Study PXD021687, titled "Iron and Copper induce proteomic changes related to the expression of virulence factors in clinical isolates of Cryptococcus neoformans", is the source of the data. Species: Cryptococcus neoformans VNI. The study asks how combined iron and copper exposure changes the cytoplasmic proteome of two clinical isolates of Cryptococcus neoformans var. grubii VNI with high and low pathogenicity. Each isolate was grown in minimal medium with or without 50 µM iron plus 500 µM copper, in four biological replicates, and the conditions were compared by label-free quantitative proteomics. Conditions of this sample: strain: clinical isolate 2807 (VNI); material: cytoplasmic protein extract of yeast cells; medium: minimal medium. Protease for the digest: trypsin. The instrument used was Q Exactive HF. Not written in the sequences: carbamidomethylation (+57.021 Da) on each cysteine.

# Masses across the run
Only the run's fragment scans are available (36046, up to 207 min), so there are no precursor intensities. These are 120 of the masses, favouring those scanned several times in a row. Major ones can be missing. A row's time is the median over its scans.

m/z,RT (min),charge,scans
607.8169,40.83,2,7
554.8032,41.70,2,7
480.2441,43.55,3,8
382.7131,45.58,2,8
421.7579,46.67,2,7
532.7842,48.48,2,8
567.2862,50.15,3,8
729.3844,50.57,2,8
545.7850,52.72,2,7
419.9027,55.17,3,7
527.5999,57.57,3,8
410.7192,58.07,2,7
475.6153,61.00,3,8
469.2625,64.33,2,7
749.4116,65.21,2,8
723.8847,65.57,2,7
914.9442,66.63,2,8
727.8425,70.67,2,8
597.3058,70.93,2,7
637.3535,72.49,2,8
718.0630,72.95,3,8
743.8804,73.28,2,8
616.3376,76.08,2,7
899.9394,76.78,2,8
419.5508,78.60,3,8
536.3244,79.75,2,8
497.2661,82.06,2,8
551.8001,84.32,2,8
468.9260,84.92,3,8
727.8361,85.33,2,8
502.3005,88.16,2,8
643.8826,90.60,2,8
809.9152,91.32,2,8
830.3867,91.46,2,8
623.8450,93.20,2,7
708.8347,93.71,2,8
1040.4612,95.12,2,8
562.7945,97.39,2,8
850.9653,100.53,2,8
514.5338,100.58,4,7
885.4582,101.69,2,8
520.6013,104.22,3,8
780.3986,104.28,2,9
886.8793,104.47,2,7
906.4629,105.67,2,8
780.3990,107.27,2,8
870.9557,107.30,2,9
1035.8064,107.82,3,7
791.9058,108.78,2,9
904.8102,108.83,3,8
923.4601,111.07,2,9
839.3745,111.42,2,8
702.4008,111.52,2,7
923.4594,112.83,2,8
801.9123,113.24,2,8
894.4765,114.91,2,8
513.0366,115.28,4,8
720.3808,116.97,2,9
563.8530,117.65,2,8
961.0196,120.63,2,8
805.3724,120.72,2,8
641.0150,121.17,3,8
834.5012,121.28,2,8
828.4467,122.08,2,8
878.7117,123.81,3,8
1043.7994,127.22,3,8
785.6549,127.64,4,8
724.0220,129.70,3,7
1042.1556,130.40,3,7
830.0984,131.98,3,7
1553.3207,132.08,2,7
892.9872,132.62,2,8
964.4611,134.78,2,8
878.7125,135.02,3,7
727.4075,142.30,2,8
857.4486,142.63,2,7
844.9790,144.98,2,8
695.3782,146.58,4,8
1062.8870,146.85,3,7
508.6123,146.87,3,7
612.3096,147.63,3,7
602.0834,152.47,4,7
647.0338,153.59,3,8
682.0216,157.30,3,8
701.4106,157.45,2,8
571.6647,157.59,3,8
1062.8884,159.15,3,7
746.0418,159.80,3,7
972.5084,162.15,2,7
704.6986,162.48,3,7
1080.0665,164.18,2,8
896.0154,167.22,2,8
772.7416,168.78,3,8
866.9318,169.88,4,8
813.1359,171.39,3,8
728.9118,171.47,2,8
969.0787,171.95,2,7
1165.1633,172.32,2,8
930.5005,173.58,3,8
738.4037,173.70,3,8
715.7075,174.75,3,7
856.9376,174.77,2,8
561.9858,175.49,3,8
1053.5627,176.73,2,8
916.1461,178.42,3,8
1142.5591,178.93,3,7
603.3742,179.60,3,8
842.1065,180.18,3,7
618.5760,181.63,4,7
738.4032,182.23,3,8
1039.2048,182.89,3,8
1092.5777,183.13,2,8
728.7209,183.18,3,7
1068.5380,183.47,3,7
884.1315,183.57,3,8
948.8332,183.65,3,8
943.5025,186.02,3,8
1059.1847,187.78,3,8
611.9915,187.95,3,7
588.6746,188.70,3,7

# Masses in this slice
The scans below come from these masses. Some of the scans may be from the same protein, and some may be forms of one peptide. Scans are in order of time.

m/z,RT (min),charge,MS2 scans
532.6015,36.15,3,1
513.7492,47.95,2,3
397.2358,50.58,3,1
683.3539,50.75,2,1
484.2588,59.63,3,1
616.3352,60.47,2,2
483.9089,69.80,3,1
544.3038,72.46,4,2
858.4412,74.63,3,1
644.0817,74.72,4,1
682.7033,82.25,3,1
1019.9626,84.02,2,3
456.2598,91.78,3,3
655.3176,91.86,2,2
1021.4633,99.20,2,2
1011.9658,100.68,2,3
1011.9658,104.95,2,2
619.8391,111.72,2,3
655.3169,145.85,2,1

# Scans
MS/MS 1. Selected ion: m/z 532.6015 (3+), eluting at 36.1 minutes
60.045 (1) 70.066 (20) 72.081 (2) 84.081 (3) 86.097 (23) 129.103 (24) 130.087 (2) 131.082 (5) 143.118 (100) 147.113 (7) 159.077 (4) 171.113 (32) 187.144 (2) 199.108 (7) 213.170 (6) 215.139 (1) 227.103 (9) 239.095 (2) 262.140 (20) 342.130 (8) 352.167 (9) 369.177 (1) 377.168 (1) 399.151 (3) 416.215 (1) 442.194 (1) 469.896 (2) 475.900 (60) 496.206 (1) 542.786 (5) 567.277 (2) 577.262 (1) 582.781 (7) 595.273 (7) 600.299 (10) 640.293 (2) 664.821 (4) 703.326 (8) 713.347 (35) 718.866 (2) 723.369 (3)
Plausible peptides:
1. GLPEDGPVKPTQDDK (confident)
From: Long-chain fatty acid transporter (CNAG_06140, J9VY76)
Fragment matches: 147.11 = y1; 262.14 = y2; 377.17 = y3; 703.33 = y6; 352.17 = y6 2+; 416.22 = y7 2+; 542.79 = y10 2+; 600.30 = y11 2+; 664.82 = y12 2+; 713.35 = y13 2+; 475.90 = y13 3+; 171.11 = b2; 129.10 = y1-H2O; 130.09 = y1-NH3; 143.12 = a2; 199.11 = internal-PT; 227.10 = internal-PE; 342.13 = internal-PED; 369.18 = internal-DGPV; 399.15 = internal-PEDG; 442.19 = internal-PTQD; 496.21 = internal-PEDGP; 595.27 = internal-PEDGPV; 70.07 = Imm-P; 72.08 = Imm-V; 84.08 = Imm-K-NH3; 86.10 = Imm-L/I

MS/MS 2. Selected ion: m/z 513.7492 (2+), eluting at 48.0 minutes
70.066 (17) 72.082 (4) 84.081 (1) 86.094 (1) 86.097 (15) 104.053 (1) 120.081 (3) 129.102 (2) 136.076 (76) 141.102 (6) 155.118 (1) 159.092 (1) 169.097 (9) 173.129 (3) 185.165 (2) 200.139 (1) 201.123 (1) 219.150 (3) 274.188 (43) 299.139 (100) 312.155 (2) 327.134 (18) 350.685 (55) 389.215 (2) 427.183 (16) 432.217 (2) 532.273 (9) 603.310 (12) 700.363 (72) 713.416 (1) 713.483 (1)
Plausible peptides: not identified

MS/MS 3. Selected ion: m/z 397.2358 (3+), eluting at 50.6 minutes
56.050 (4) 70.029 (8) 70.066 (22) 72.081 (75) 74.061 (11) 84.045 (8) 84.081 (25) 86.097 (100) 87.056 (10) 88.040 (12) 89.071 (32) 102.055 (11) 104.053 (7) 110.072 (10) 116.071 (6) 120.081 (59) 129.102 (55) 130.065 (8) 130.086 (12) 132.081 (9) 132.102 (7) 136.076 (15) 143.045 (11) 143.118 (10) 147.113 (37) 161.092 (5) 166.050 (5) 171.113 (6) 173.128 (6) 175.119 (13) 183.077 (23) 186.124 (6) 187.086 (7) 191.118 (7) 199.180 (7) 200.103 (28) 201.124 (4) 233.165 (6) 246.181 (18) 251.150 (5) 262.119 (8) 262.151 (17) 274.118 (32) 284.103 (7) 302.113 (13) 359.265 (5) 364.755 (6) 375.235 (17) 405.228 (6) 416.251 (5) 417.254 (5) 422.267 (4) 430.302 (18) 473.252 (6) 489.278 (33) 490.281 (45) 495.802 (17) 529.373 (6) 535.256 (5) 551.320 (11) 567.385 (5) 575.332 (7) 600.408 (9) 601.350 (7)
Plausible peptides:
1. AQFDKAVAIVK (confident)
From: Long-chain fatty acid transporter (CNAG_06140, J9VY76)
Fragment matches: 147.11 = y1; 74.06 = y1 2+; 246.18 = y2; 359.27 = y3; 430.30 = y4; 529.37 = y5; 600.41 = y6; 364.76 = y7 2+; 422.27 = y8 2+; 495.80 = y9 2+; 200.10 = b2; 129.10 = y1-H2O; 130.09 = y1-NH3; 551.32 = y10-NH3 2+; 183.08 = b2-NH3; 143.12 = internal-AV-CO; 171.11 = internal-AV; 72.08 = Imm-V; 84.05 = Imm-Q-NH3; 84.08 = Imm-K-NH3; 86.10 = Imm-L/I; 88.04 = Imm-D; 120.08 = Imm-F

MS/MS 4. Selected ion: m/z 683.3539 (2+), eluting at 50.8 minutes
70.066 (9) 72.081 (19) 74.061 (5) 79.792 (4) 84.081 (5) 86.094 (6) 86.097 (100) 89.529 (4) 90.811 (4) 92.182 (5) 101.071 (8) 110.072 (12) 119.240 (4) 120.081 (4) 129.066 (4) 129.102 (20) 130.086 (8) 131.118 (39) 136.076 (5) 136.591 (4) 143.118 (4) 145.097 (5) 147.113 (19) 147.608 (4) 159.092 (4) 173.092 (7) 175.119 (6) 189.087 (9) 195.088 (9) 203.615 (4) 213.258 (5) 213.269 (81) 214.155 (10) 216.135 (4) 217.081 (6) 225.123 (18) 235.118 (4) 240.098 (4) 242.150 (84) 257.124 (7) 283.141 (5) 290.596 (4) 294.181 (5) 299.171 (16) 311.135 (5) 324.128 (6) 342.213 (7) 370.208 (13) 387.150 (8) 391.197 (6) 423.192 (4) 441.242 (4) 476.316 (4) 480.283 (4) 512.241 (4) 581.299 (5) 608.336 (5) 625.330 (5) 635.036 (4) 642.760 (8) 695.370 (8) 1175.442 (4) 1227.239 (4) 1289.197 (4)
Plausible peptides:
1. LQGAATESGASVFK (confident)
From: Aspartate--tRNA ligase, cytoplasmic (CNAG_07400, J9VMF7)
Fragment matches: 147.11 = y1; 294.18 = y2; 480.28 = y4; 608.34 = y6; 695.37 = y7; 242.15 = b2; 299.17 = b3; 370.21 = b4; 441.24 = b5; 129.10 = y1-H2O; 130.09 = y1-NH3; 225.12 = b2-NH3; 214.16 = a2; 342.21 = a4; 129.07 = internal-GA; 145.10 = internal-AT-CO; 173.09 = internal-AT; 189.09 = internal-ES-CO; 217.08 = internal-ES; 257.12 = internal-QGA; 72.08 = Imm-V; 74.06 = Imm-T; 84.08 = Imm-K-NH3; 86.10 = Imm-L/I; 101.07 = Imm-Q; 120.08 = Imm-F

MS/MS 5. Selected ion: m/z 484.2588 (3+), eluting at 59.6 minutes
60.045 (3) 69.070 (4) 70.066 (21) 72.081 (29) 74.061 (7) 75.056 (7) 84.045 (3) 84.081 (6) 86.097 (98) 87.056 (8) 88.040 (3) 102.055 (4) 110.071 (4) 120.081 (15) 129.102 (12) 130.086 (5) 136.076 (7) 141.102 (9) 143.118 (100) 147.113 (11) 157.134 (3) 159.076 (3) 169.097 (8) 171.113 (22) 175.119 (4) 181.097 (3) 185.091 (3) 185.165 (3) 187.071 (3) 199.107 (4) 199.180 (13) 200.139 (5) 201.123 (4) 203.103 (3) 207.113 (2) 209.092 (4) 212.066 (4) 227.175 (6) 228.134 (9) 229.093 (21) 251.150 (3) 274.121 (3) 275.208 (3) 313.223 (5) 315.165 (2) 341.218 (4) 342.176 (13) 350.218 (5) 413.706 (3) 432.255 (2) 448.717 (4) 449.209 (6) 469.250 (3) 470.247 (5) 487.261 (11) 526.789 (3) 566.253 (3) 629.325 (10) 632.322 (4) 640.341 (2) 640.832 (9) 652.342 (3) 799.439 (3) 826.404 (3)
Plausible peptides:
1. GINNILADHNIEK (confident)
From: 2-oxoglutarate reductase (CNAG_00774, J9VML7)
Fragment matches: 147.11 = y1; 74.06 = y1 2+; 640.34 = y5; 826.40 = y7; 413.71 = y7 2+; 470.25 = y8 2+; 526.79 = y9 2+; 640.83 = y11 2+; 171.11 = b2; 129.10 = y1-H2O; 130.09 = y1-NH3; 632.32 = y11-NH3 2+; 143.12 = a2; 159.08 = internal-AD-CO; 187.07 = internal-AD; 199.18 = internal-IL-CO; 200.14 = internal-IN-CO; 227.18 = internal-IL; 228.13 = internal-IN; 229.09 = internal-NN; 341.22 = internal-NIL; 342.18 = internal-INN; 84.05 = Imm-E-H2O; 84.08 = Imm-K-NH3; 86.10 = Imm-L/I; 87.06 = Imm-N; 88.04 = Imm-D; 102.06 = Imm-E; 110.07 = Imm-H

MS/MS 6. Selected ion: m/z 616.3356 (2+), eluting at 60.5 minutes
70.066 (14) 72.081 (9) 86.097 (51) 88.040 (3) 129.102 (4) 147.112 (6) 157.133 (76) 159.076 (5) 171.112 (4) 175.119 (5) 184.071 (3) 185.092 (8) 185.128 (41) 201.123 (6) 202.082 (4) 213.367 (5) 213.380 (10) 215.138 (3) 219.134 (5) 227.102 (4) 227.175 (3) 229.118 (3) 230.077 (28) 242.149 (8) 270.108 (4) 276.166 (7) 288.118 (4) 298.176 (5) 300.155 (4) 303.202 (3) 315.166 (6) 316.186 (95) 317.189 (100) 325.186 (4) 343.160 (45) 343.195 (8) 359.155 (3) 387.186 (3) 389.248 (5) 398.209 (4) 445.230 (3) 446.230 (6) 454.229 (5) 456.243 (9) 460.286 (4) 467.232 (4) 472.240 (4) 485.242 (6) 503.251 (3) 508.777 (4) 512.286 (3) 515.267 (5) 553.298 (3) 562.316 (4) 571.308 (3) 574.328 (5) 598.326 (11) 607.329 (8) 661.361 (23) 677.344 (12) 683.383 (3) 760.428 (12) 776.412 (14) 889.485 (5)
Plausible peptides:
1. AIGTEVSNALTR (confident)
From: 2-oxoglutarate reductase (CNAG_00774, J9VML7)
Fragment matches: 175.12 = y1; 276.17 = y2; 389.25 = y3; 460.29 = y4; 574.33 = y5; 661.36 = y6; 760.43 = y7; 185.13 = b2; 242.15 = b3; 343.20 = b4; 472.24 = b5; 571.31 = b6; 515.27 = y10-H2O 2+; 325.19 = b4-H2O; 454.23 = b5-H2O; 553.30 = b6-H2O; 157.13 = a2; 607.33 = precursor-H2O 2+; 270.11 = internal-GTE-H2O; 288.12 = internal-GTE; 387.19 = internal-GTEV; 72.08 = Imm-V; 86.10 = Imm-L/I

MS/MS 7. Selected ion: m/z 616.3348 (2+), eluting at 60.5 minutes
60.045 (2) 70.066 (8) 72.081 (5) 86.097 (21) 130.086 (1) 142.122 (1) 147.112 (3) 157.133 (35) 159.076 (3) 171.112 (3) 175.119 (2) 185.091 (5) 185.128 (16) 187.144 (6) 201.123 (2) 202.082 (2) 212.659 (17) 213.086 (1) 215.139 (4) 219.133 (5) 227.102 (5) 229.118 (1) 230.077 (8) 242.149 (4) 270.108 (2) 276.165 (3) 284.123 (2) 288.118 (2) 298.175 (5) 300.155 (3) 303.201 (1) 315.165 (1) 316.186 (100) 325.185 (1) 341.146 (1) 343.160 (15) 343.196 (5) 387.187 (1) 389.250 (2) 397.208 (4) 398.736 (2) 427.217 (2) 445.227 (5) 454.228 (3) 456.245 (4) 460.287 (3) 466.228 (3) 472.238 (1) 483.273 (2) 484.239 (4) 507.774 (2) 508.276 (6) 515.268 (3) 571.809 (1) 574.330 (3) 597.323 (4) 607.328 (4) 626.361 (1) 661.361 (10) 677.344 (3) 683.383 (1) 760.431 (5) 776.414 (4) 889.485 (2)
Same precursor as scan 6 and at about the same time. Shared peaks include scan 6's b5, y1, y2, y3, y4, y5, y6 and y7.
Plausible peptides:
1. AIGTEVSNALTR (confident)
From: 2-oxoglutarate reductase (CNAG_00774, J9VML7)
Fragment matches: 175.12 = y1; 276.17 = y2; 389.25 = y3; 460.29 = y4; 574.33 = y5; 661.36 = y6; 760.43 = y7; 185.13 = b2; 242.15 = b3; 343.20 = b4; 472.24 = b5; 515.27 = y10-H2O 2+; 571.81 = y11-H2O 2+; 325.19 = b4-H2O; 454.23 = b5-H2O; 157.13 = a2; 607.33 = precursor-H2O 2+; 270.11 = internal-GTE-H2O; 288.12 = internal-GTE; 387.19 = internal-GTEV; 60.05 = Imm-S; 72.08 = Imm-V; 86.10 = Imm-L/I

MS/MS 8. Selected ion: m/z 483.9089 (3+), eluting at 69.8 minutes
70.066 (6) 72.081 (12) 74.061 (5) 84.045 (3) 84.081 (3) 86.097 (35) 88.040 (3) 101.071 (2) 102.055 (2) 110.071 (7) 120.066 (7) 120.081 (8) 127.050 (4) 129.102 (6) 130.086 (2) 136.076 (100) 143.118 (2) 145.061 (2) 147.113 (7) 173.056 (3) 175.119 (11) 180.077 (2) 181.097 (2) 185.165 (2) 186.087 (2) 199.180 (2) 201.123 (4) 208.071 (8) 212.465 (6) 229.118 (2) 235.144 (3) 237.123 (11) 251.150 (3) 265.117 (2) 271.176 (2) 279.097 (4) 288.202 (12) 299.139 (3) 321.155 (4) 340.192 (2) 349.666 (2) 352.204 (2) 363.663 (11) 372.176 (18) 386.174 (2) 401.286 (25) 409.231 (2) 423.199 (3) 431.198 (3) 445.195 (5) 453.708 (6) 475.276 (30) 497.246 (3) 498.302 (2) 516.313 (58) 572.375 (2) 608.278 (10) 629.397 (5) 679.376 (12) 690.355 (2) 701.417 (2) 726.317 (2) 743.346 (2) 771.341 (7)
Plausible peptides: no peptide assigned

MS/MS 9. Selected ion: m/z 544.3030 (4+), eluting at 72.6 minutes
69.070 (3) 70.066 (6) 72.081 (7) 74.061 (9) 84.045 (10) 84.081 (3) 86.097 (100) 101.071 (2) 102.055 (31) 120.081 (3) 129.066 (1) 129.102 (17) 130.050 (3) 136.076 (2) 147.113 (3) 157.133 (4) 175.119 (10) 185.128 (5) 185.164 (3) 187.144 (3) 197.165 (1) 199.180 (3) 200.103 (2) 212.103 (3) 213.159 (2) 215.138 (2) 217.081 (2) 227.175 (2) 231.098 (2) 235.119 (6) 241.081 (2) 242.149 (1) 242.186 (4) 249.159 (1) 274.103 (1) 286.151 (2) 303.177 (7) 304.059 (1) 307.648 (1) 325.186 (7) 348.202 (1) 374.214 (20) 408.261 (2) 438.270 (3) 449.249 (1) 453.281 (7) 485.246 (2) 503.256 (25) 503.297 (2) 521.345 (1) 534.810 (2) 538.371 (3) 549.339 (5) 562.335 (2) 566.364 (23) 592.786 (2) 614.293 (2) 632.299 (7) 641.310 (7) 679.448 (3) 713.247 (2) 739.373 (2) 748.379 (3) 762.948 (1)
Plausible peptides:
1. KIPNLILTPHIGGSTEEAQR (confident)
From: 2-oxoglutarate reductase (CNAG_00774, J9VML7)
Fragment matches: 175.12 = y1; 303.18 = y2; 374.21 = y3; 503.26 = y4; 632.30 = y5; 592.79 = y11 2+; 641.31 = y12 2+; 748.38 = y14 2+; 242.19 = b2; 453.28 = b4; 566.36 = b5; 679.45 = b6; 286.15 = y2-NH3; 485.25 = y4-H2O; 614.29 = y5-H2O; 307.65 = y5-H2O 2+; 739.37 = y14-H2O 2+; 549.34 = b5-NH3; 762.95 = b15-H2O 2+; 538.37 = a5; 187.14 = internal-LT-CO; 199.18 = internal-LI-CO; 200.10 = internal-AQ; 212.10 = internal-PN; 215.14 = internal-LT; 227.18 = internal-LI; 231.10 = internal-TE; 235.12 = internal-PH; 325.19 = internal-IPN; 348.20 = internal-PHI; 438.27 = internal-IPNL; 449.25 = internal-LTPH; 70.07 = Imm-P; 74.06 = Imm-T; 84.05 = Imm-E-H2O; 84.08 = Imm-K-NH3; 86.10 = Imm-L/I; 101.07 = Imm-Q; 102.06 = Imm-E

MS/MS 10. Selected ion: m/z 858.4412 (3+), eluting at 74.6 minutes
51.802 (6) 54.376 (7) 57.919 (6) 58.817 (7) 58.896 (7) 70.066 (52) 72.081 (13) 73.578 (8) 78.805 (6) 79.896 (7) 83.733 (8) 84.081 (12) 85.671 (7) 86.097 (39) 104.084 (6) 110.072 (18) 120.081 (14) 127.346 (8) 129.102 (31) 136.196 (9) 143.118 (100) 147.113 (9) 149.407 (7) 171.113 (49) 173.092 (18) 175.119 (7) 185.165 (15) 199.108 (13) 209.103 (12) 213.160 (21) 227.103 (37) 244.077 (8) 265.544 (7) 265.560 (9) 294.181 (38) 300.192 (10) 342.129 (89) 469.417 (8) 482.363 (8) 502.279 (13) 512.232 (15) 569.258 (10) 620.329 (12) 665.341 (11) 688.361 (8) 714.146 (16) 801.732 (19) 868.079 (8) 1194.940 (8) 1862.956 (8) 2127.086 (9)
Against scan 1, the neutral mass is about 977.52 Da heavier. The peaks in common include scan 1's b2 and y1. Moved by the same mass, divided by the ion's charge: scan 1's y13 3+ to 801.73 (y21 3+ here).
Plausible peptides:
1. GLPEDGPVKPTQDDKLAFYAHFK (fairly confident)
From: Long-chain fatty acid transporter (CNAG_06140, J9VY76)
Fragment matches: 147.11 = y1; 294.18 = y2; 502.28 = y4; 665.34 = y5; 620.33 = y10 2+; 801.73 = y21 3+; 171.11 = b2; 512.23 = b5; 569.26 = b6; 129.10 = y1-H2O; 143.12 = a2; 199.11 = internal-PT; 209.10 = internal-AH; 227.10 = internal-PE; 342.13 = internal-PED; 70.07 = Imm-P; 72.08 = Imm-V; 84.08 = Imm-K-NH3; 86.10 = Imm-L/I; 110.07 = Imm-H; 120.08 = Imm-F

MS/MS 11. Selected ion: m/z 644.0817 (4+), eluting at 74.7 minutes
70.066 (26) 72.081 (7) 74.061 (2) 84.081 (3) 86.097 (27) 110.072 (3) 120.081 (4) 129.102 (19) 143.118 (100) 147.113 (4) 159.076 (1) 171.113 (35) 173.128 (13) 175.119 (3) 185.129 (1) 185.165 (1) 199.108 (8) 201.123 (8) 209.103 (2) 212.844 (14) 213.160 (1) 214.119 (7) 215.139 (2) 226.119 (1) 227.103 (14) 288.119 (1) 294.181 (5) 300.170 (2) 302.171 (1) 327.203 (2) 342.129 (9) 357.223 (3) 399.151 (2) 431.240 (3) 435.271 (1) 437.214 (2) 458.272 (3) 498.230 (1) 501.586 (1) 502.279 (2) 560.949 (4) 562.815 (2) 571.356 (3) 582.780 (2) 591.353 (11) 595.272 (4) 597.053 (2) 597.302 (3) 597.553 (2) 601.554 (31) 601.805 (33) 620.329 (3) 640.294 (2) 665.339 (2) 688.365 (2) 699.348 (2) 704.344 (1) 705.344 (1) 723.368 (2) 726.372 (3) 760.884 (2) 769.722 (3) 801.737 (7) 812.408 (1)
The same neutral mass as scan 10, in a different charge state and at about the same time. Recurring here: that scan's b2, y1, y2, y4, y5, y10 2+ and y21 3+.
Plausible peptides:
1. GLPEDGPVKPTQDDKLAFYAHFK (confident)
From: Long-chain fatty acid transporter (CNAG_06140, J9VY76)
Fragment matches: 147.11 = y1; 74.06 = y1 2+; 294.18 = y2; 431.24 = y3; 502.28 = y4; 665.34 = y5; 812.41 = y6; 562.82 = y9 2+; 620.33 = y10 2+; 560.95 = y14 3+; 726.37 = y19 3+; 801.74 = y21 3+; 601.55 = y21 4+; 171.11 = b2; 129.10 = y1-H2O; 601.81 = b12-NH3 2+; 143.12 = a2; 185.13 = internal-LA; 199.11 = internal-PT; 209.10 = internal-AH; 227.10 = internal-PE; 327.20 = internal-KPT; 342.13 = internal-PED; 399.15 = internal-PEDG; 595.27 = internal-PEDGPV; 70.07 = Imm-P; 72.08 = Imm-V; 84.08 = Imm-K-NH3; 86.10 = Imm-L/I; 110.07 = Imm-H; 120.08 = Imm-F

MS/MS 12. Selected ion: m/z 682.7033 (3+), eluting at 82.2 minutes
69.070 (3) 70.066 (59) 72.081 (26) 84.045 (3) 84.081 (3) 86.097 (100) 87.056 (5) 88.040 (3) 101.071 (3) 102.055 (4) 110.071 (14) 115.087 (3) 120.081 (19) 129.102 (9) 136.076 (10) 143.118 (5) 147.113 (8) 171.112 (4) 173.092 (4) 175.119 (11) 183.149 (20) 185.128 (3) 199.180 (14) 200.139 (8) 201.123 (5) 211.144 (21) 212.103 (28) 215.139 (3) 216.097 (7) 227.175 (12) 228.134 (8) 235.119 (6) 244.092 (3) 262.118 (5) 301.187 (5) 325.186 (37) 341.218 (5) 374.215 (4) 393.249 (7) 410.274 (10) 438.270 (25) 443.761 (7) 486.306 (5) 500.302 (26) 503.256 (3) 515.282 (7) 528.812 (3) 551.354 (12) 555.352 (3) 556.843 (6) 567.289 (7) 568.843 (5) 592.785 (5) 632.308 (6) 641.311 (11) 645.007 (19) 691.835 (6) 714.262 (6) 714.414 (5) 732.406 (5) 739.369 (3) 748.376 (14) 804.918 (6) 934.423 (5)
Against scan 9, this peptide measures about 128.09 Da lighter. Shared peaks include scan 9's y1, y3, y4, y11 2+, y12 2+ and y14 2+. Moved by the same mass: that scan's b4 to 325.19 (b3 here), b5 to 438.27 (b4 here), b6 to 551.35 (b5 here).
Plausible peptides:
1. IPNLILTPHIGGSTEEAQR (confident)
From: 2-oxoglutarate reductase (CNAG_00774, J9VML7)
Fragment matches: 175.12 = y1; 374.22 = y3; 503.26 = y4; 934.42 = y9; 592.79 = y11 2+; 641.31 = y12 2+; 691.84 = y13 2+; 748.38 = y14 2+; 804.92 = y15 2+; 645.01 = y18 3+; 211.14 = b2; 325.19 = b3; 438.27 = b4; 551.35 = b5; 500.30 = b9 2+; 556.84 = b10 2+; 739.37 = y14-H2O 2+; 183.15 = a2; 410.27 = a4; 143.12 = internal-IG-CO; 171.11 = internal-IG; 199.18 = internal-LI-CO; 200.14 = internal-NL-CO; 212.10 = internal-PN; 215.14 = internal-LT; 227.18 = internal-LI; 228.13 = internal-NL; 235.12 = internal-PH; 341.22 = internal-NLI; 70.07 = Imm-P; 84.05 = Imm-E-H2O; 86.10 = Imm-L/I; 87.06 = Imm-N; 101.07 = Imm-Q; 102.06 = Imm-E; 110.07 = Imm-H

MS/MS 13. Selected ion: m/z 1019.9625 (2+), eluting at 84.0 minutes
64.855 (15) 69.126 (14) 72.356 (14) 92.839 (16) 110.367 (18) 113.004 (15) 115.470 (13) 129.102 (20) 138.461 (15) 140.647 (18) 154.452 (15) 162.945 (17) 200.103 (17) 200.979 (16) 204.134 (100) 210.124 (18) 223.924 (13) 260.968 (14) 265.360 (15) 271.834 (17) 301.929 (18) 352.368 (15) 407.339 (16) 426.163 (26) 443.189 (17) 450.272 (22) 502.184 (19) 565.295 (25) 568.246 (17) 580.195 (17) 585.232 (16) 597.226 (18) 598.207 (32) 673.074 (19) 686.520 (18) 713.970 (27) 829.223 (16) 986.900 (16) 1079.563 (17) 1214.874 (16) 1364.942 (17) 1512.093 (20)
Plausible peptides:
1. QANEGDVSGPAPGM(ox)FDFVGK (fairly confident)
From: Long-chain fatty acid transporter (CNAG_06140, J9VY76)
Fragment matches: 204.13 = y2; 450.27 = y4; 565.30 = y5; 200.10 = b2; 443.19 = b4; 129.10 = y1-H2O; 426.16 = b4-NH3; 597.23 = b6-H2O; 598.21 = b6-NH3

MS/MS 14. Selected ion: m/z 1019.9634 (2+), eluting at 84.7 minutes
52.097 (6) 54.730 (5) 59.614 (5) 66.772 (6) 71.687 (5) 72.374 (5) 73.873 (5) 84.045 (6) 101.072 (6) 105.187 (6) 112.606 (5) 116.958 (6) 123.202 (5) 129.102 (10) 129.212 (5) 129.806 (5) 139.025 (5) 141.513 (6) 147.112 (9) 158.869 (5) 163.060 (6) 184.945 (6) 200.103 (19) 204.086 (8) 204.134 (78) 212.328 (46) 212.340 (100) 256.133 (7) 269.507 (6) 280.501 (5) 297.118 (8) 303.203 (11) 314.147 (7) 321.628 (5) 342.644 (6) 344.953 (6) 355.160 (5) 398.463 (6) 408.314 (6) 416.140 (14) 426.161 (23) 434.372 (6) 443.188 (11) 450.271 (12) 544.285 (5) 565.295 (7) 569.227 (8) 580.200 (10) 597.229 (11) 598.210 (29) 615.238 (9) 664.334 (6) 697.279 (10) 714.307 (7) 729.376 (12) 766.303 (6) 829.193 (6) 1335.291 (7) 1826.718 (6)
Same precursor as scan 13. The peaks in common include that scan's b2, b4, y2, y4 and y5.
Plausible peptides:
1. QANEGDVSGPAPGM(ox)FDFVGK (confident)
From: Long-chain fatty acid transporter (CNAG_06140, J9VY76)
Fragment matches: 147.11 = y1; 204.13 = y2; 303.20 = y3; 450.27 = y4; 565.30 = y5; 200.10 = b2; 314.15 = b3; 443.19 = b4; 615.24 = b6; 714.31 = b7; 129.10 = y1-H2O; 297.12 = b3-NH3; 426.16 = b4-NH3; 597.23 = b6-H2O; 598.21 = b6-NH3; 697.28 = b7-NH3; 101.07 = a1; 416.14 = internal-NEGD; 84.05 = Imm-E-H2O

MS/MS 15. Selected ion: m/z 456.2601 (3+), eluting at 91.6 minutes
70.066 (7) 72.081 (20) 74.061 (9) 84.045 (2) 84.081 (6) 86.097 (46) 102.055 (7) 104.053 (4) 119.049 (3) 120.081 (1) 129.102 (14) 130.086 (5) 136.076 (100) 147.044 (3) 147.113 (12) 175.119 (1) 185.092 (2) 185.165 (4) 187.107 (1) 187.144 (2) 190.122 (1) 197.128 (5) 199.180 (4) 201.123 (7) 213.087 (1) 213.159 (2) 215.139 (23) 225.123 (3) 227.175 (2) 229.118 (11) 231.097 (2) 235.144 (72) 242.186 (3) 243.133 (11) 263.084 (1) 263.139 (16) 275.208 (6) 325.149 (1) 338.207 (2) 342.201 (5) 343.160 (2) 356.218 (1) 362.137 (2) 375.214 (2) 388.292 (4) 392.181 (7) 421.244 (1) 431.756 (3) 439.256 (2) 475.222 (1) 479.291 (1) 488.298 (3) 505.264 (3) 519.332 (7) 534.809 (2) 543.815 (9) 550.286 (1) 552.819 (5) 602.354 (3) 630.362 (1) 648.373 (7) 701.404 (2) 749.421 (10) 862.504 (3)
Plausible peptides:
1. YVELLTEMLKK (confident)
From: Long-chain fatty acid transporter (CNAG_06140, J9VY76)
Fragment matches: 147.11 = y1; 74.06 = y1 2+; 275.21 = y2; 388.29 = y3; 519.33 = y4; 648.37 = y5; 749.42 = y6; 375.21 = y6 2+; 862.50 = y7; 431.76 = y7 2+; 488.30 = y8 2+; 552.82 = y9 2+; 602.35 = y10 2+; 263.14 = b2; 392.18 = b3; 505.26 = b4; 129.10 = y1-H2O; 130.09 = y1-NH3; 630.36 = y5-H2O; 479.29 = y8-H2O 2+; 543.82 = y9-H2O 2+; 235.14 = a2; 187.14 = internal-LT-CO; 197.13 = internal-LT-H2O; 199.18 = internal-LL-CO; 201.12 = internal-VE-CO; 213.09 = internal-TE-H2O; 215.14 = internal-LT; 225.12 = internal-EL-H2O; 227.18 = internal-LL; 229.12 = internal-VE; 231.10 = internal-TE; 242.19 = internal-LK; 243.13 = internal-EL; 338.21 = internal-ELL-H2O; 342.20 = internal-VEL; 356.22 = internal-ELL; 362.14 = internal-TEM; 475.22 = internal-LTEM; 72.08 = Imm-V; 84.05 = Imm-E-H2O; 84.08 = Imm-K-NH3; 86.10 = Imm-L/I; 102.06 = Imm-E; 104.05 = Imm-M; 136.08 = Imm-Y

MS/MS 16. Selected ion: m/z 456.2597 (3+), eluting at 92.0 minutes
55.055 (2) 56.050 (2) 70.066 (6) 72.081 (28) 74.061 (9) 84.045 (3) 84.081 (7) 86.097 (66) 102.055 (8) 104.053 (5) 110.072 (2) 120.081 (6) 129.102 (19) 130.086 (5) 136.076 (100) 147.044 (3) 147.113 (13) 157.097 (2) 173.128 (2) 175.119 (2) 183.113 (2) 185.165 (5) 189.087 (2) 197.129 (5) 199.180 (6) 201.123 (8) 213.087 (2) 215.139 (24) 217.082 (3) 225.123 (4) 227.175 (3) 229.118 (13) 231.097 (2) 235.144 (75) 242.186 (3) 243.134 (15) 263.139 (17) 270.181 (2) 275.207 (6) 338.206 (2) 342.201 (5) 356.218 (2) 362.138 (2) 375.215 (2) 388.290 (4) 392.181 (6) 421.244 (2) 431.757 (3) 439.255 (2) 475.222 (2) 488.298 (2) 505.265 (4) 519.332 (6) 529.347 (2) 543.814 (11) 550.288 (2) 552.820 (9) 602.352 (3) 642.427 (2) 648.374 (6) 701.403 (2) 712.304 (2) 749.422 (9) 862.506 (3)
Same precursor as scan 15 and at about the same time. Shared peaks include scan 15's y5, y6, y6 2+, y7, y7 2+, y8 2+, y9 2+ and y10 2+.
Plausible peptides:
1. YVELLTEMLKK (confident)
From: Long-chain fatty acid transporter (CNAG_06140, J9VY76)
Fragment matches: 147.11 = y1; 74.06 = y1 2+; 275.21 = y2; 388.29 = y3; 519.33 = y4; 648.37 = y5; 749.42 = y6; 375.22 = y6 2+; 862.51 = y7; 431.76 = y7 2+; 488.30 = y8 2+; 552.82 = y9 2+; 602.35 = y10 2+; 263.14 = b2; 392.18 = b3; 505.27 = b4; 129.10 = y1-H2O; 130.09 = y1-NH3; 543.81 = y9-H2O 2+; 235.14 = a2; 197.13 = internal-LT-H2O; 199.18 = internal-LL-CO; 201.12 = internal-VE-CO; 213.09 = internal-TE-H2O; 215.14 = internal-LT; 225.12 = internal-EL-H2O; 227.18 = internal-LL; 229.12 = internal-VE; 231.10 = internal-TE; 242.19 = internal-LK; 243.13 = internal-EL; 338.21 = internal-ELL-H2O; 342.20 = internal-VEL; 356.22 = internal-ELL; 362.14 = internal-TEM; 475.22 = internal-LTEM; 72.08 = Imm-V; 84.05 = Imm-E-H2O; 84.08 = Imm-K-NH3; 86.10 = Imm-L/I; 102.06 = Imm-E; 104.05 = Imm-M; 136.08 = Imm-Y

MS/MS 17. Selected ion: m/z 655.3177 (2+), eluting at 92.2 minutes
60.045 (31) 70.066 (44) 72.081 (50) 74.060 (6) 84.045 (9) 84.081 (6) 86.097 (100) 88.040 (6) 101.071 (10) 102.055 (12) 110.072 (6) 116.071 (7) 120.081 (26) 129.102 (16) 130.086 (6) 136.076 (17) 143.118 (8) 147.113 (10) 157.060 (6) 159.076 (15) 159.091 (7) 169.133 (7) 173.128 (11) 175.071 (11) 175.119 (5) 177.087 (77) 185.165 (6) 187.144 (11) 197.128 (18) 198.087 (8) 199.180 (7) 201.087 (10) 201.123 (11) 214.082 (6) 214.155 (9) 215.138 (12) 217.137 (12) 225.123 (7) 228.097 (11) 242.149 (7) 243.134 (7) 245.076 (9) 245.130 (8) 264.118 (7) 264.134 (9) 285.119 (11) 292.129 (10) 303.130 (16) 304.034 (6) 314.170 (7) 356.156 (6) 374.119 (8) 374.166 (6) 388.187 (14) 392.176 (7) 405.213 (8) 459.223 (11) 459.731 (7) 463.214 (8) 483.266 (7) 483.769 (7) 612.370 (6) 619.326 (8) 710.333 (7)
Plausible peptides:
1. QYLAELEAAGSSA (confident)
From: Long-chain fatty acid transporter (CNAG_06140, J9VY76)
Fragment matches: 177.09 = y2; 264.12 = y3; 392.18 = y5; 463.21 = y6; 292.13 = b2; 405.21 = b3; 159.08 = y2-H2O; 303.13 = y4-H2O; 374.17 = y5-H2O; 388.19 = b3-NH3; 459.22 = b4-NH3; 101.07 = a1; 264.13 = a2; 314.17 = internal-LAE; 60.05 = Imm-S; 84.05 = Imm-E-H2O; 86.10 = Imm-L/I; 102.06 = Imm-E; 136.08 = Imm-Y

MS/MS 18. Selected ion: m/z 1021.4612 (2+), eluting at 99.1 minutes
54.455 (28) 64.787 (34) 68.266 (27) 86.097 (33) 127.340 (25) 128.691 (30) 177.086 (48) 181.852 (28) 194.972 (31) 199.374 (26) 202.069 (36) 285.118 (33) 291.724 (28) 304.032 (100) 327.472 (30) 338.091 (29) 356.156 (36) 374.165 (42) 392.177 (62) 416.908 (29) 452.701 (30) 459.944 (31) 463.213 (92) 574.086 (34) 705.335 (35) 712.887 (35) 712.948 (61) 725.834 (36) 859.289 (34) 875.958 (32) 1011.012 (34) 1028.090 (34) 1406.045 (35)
Against scan 17, this peptide measures about 732.29 Da heavier. Recurring here: that scan's y2, y5 and y6.
Plausible peptides:
1. SDDEASKQYLAELEAAGSSA (fairly confident)
From: Long-chain fatty acid transporter (CNAG_06140, J9VY76)
Fragment matches: 177.09 = y2; 392.18 = y5; 463.21 = y6; 705.34 = y8; 725.83 = b13 2+; 374.17 = y5-H2O; 86.10 = Imm-L/I

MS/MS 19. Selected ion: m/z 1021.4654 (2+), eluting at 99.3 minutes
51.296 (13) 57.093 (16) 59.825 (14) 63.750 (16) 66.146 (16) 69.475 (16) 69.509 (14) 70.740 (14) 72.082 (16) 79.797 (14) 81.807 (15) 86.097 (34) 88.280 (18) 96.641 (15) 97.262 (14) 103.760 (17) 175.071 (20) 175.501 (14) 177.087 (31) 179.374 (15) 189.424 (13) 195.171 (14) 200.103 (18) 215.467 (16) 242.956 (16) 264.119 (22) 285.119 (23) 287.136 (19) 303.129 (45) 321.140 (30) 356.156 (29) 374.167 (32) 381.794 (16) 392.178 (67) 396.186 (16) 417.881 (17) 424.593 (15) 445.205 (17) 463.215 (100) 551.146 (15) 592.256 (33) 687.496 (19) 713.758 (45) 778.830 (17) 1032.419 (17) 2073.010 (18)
Same precursor as scan 18 and at about the same time. The peaks in common include scan 18's y2, y5 and y6.
Plausible peptides:
1. SDDEASKQYLAELEAAGSSA (fairly confident)
From: Long-chain fatty acid transporter (CNAG_06140, J9VY76)
Fragment matches: 177.09 = y2; 264.12 = y3; 321.14 = y4; 392.18 = y5; 463.22 = y6; 592.26 = y7; 303.13 = y4-H2O; 374.17 = y5-H2O; 445.21 = y6-H2O; 175.07 = a2; 200.10 = internal-AAG; 287.14 = internal-AAGS; 86.10 = Imm-L/I

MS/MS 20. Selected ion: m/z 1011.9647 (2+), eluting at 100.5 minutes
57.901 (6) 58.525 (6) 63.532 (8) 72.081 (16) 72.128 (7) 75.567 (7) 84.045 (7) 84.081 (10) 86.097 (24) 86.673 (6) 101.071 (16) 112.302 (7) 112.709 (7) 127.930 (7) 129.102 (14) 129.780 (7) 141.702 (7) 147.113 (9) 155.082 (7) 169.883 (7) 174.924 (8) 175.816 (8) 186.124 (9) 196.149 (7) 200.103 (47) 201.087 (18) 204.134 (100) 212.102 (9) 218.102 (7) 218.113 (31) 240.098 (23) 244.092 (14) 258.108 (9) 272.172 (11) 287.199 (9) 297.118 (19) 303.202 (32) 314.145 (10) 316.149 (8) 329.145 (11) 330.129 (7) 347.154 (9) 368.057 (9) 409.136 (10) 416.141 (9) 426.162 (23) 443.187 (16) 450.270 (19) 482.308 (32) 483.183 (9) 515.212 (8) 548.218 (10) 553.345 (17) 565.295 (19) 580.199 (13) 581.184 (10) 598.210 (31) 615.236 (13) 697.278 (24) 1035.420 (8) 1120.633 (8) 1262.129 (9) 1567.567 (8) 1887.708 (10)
Against scan 13, this peptide measures about 16.00 Da lighter. Recurring here: scan 13's b2, b4, y2, y4 and y5.
Plausible peptides:
1. QANEGDVSGPAPGMFDFVGK (fairly confident)
From: Long-chain fatty acid transporter (CNAG_06140, J9VY76)
Fragment matches: 147.11 = y1; 204.13 = y2; 303.20 = y3; 450.27 = y4; 565.30 = y5; 200.10 = b2; 314.15 = b3; 443.19 = b4; 615.24 = b6; 129.10 = y1-H2O; 186.12 = y2-H2O; 297.12 = b3-NH3; 426.16 = b4-NH3; 483.18 = b5-NH3; 598.21 = b6-NH3; 697.28 = b7-NH3; 101.07 = a1; 155.08 = internal-GP; 244.09 = internal-NE; 416.14 = internal-NEGD; 548.22 = internal-PGMFD; 72.08 = Imm-V; 84.05 = Imm-E-H2O; 84.08 = Imm-K-NH3

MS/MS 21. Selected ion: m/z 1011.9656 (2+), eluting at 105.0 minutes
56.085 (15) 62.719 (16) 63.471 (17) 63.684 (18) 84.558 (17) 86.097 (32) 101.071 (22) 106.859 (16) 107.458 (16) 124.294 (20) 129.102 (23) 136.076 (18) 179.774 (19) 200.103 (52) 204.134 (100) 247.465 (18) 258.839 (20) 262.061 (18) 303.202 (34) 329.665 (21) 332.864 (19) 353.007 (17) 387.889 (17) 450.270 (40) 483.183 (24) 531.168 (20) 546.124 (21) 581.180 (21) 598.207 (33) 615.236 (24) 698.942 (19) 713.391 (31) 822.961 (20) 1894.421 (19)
The same precursor as scan 20, but 5 min later. Shared peaks include that scan's b2, b6, y2, y3 and y4.
Plausible peptides:
1. QANEGDVSGPAPGMFDFVGK (fairly confident)
From: Long-chain fatty acid transporter (CNAG_06140, J9VY76)
Fragment matches: 204.13 = y2; 303.20 = y3; 450.27 = y4; 200.10 = b2; 615.24 = b6; 129.10 = y1-H2O; 483.18 = b5-NH3; 598.21 = b6-NH3; 101.07 = a1

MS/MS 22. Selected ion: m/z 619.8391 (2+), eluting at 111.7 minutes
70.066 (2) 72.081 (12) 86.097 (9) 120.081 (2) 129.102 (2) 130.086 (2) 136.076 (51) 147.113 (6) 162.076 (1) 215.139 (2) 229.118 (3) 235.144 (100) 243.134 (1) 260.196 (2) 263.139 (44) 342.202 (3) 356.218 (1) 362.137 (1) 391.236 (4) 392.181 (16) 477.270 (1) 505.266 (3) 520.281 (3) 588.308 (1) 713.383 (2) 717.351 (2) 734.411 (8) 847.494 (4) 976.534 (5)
Against scan 16, the neutral mass is about 128.09 Da lighter. The peaks in common include scan 16's b2, b3, b4 and y1. Shifted by that mass: that scan's y3 to 260.20 (y2 here), y4 to 391.24 (y3 here), y5 to 520.28 (y4 here), y7 to 734.41 (y6 here).
Plausible peptides:
1. YVELLTEMLK (confident)
From: Long-chain fatty acid transporter (CNAG_06140, J9VY76)
Fragment matches: 147.11 = y1; 260.20 = y2; 391.24 = y3; 520.28 = y4; 734.41 = y6; 847.49 = y7; 976.53 = y8; 263.14 = b2; 392.18 = b3; 505.27 = b4; 129.10 = y1-H2O; 130.09 = y1-NH3; 235.14 = a2; 477.27 = a4; 215.14 = internal-LT; 229.12 = internal-VE; 243.13 = internal-EL; 342.20 = internal-VEL; 356.22 = internal-ELL; 362.14 = internal-TEM; 72.08 = Imm-V; 86.10 = Imm-L/I; 136.08 = Imm-Y

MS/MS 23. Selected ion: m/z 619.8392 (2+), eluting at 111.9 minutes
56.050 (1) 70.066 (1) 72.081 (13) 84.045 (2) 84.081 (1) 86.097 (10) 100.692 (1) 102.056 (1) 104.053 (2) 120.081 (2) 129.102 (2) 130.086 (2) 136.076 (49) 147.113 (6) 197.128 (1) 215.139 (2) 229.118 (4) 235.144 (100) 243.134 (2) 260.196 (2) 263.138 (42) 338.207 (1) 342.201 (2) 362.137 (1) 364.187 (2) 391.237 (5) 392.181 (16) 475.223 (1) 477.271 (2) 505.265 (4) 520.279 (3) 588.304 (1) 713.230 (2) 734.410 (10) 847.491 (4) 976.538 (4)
The same precursor as scan 22 and at about the same time. Recurring here: scan 22's b4, y1, y2, y3, y4, y6, y7 and y8.
Plausible peptides:
1. YVELLTEMLK (confident)
From: Long-chain fatty acid transporter (CNAG_06140, J9VY76)
Fragment matches: 147.11 = y1; 260.20 = y2; 391.24 = y3; 520.28 = y4; 734.41 = y6; 847.49 = y7; 976.54 = y8; 263.14 = b2; 392.18 = b3; 505.27 = b4; 129.10 = y1-H2O; 130.09 = y1-NH3; 235.14 = a2; 364.19 = a3; 477.27 = a4; 197.13 = internal-LT-H2O; 215.14 = internal-LT; 229.12 = internal-VE; 243.13 = internal-EL; 342.20 = internal-VEL; 362.14 = internal-TEM; 475.22 = internal-LTEM; 72.08 = Imm-V; 84.05 = Imm-E-H2O; 84.08 = Imm-K-NH3; 86.10 = Imm-L/I; 102.06 = Imm-E; 104.05 = Imm-M; 136.08 = Imm-Y

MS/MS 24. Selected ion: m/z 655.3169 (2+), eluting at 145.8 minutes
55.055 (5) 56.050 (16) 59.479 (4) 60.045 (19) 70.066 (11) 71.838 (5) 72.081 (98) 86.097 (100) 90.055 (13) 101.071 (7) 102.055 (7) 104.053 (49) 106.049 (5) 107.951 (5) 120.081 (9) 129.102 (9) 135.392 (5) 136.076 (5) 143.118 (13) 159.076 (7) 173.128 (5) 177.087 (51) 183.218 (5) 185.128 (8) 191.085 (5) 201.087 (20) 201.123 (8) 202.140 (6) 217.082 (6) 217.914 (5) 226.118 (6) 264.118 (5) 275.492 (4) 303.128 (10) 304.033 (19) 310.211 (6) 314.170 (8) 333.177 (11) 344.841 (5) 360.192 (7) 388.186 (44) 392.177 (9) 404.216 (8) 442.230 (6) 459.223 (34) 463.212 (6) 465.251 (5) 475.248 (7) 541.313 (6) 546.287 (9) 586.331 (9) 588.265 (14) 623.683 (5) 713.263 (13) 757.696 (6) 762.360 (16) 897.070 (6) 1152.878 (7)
The same precursor as scan 17, but 54 min later. Recurring here: that scan's y2, y3, y5 and y6.
Plausible peptides:
1. QYLAELEAAGSSA (fairly confident)
From: Long-chain fatty acid transporter (CNAG_06140, J9VY76)
Fragment matches: 90.06 = y1; 177.09 = y2; 264.12 = y3; 392.18 = y5; 463.21 = y6; 159.08 = y2-H2O; 303.13 = y4-H2O; 388.19 = b3-NH3; 459.22 = b4-NH3; 588.27 = b5-NH3; 101.07 = a1; 314.17 = internal-LAE; 60.05 = Imm-S; 86.10 = Imm-L/I; 102.06 = Imm-E; 136.08 = Imm-Y

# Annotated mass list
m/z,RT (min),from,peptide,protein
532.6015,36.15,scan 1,GLPEDGPVKPTQDDK,Long-chain fatty acid transporter (J9VY76)
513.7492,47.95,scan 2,unassigned,-
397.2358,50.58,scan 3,AQFDKAVAIVK,Long-chain fatty acid transporter (J9VY76)
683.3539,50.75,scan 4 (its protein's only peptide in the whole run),LQGAATESGASVFK,"Aspartate--tRNA ligase, cytoplasmic (J9VMF7) (rests on one peptide)"
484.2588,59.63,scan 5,GINNILADHNIEK,2-oxoglutarate reductase (J9VML7)
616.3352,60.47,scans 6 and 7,AIGTEVSNALTR,2-oxoglutarate reductase (J9VML7)
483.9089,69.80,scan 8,unassigned,-
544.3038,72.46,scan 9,KIPNLILTPHIGGSTEEAQR,2-oxoglutarate reductase (J9VML7)
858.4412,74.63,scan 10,GLPEDGPVKPTQDDKLAFYAHFK,Long-chain fatty acid transporter (J9VY76)
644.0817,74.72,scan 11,GLPEDGPVKPTQDDKLAFYAHFK,Long-chain fatty acid transporter (J9VY76)
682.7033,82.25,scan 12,IPNLILTPHIGGSTEEAQR,2-oxoglutarate reductase (J9VML7)
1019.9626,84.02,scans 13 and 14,QANEGDVSGPAPGM(ox)FDFVGK,Long-chain fatty acid transporter (J9VY76)
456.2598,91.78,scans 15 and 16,YVELLTEMLKK,Long-chain fatty acid transporter (J9VY76)
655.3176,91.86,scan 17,QYLAELEAAGSSA,Long-chain fatty acid transporter (J9VY76)
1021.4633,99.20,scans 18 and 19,SDDEASKQYLAELEAAGSSA,Long-chain fatty acid transporter (J9VY76)
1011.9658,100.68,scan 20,QANEGDVSGPAPGMFDFVGK,Long-chain fatty acid transporter (J9VY76)
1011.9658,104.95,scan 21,QANEGDVSGPAPGMFDFVGK,Long-chain fatty acid transporter (J9VY76)
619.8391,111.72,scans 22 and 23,YVELLTEMLK,Long-chain fatty acid transporter (J9VY76)
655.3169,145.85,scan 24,QYLAELEAAGSSA,Long-chain fatty acid transporter (J9VY76)

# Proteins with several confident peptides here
- Scans 1, 3, 10, 11, 13, 14, 15, 16, 17, 18, 19, 20, 21, 22, 23 and 24: 8 peptides of Long-chain fatty acid transporter (CNAG_06140, J9VY76). These scans cover residues 6-59 and 80-110 of its 110 residues.
- Scans 5, 6, 7, 9 and 12: 4 peptides of 2-oxoglutarate reductase (CNAG_00774, J9VML7). These scans cover residues 377-408 and 452-464 of its 508 residues.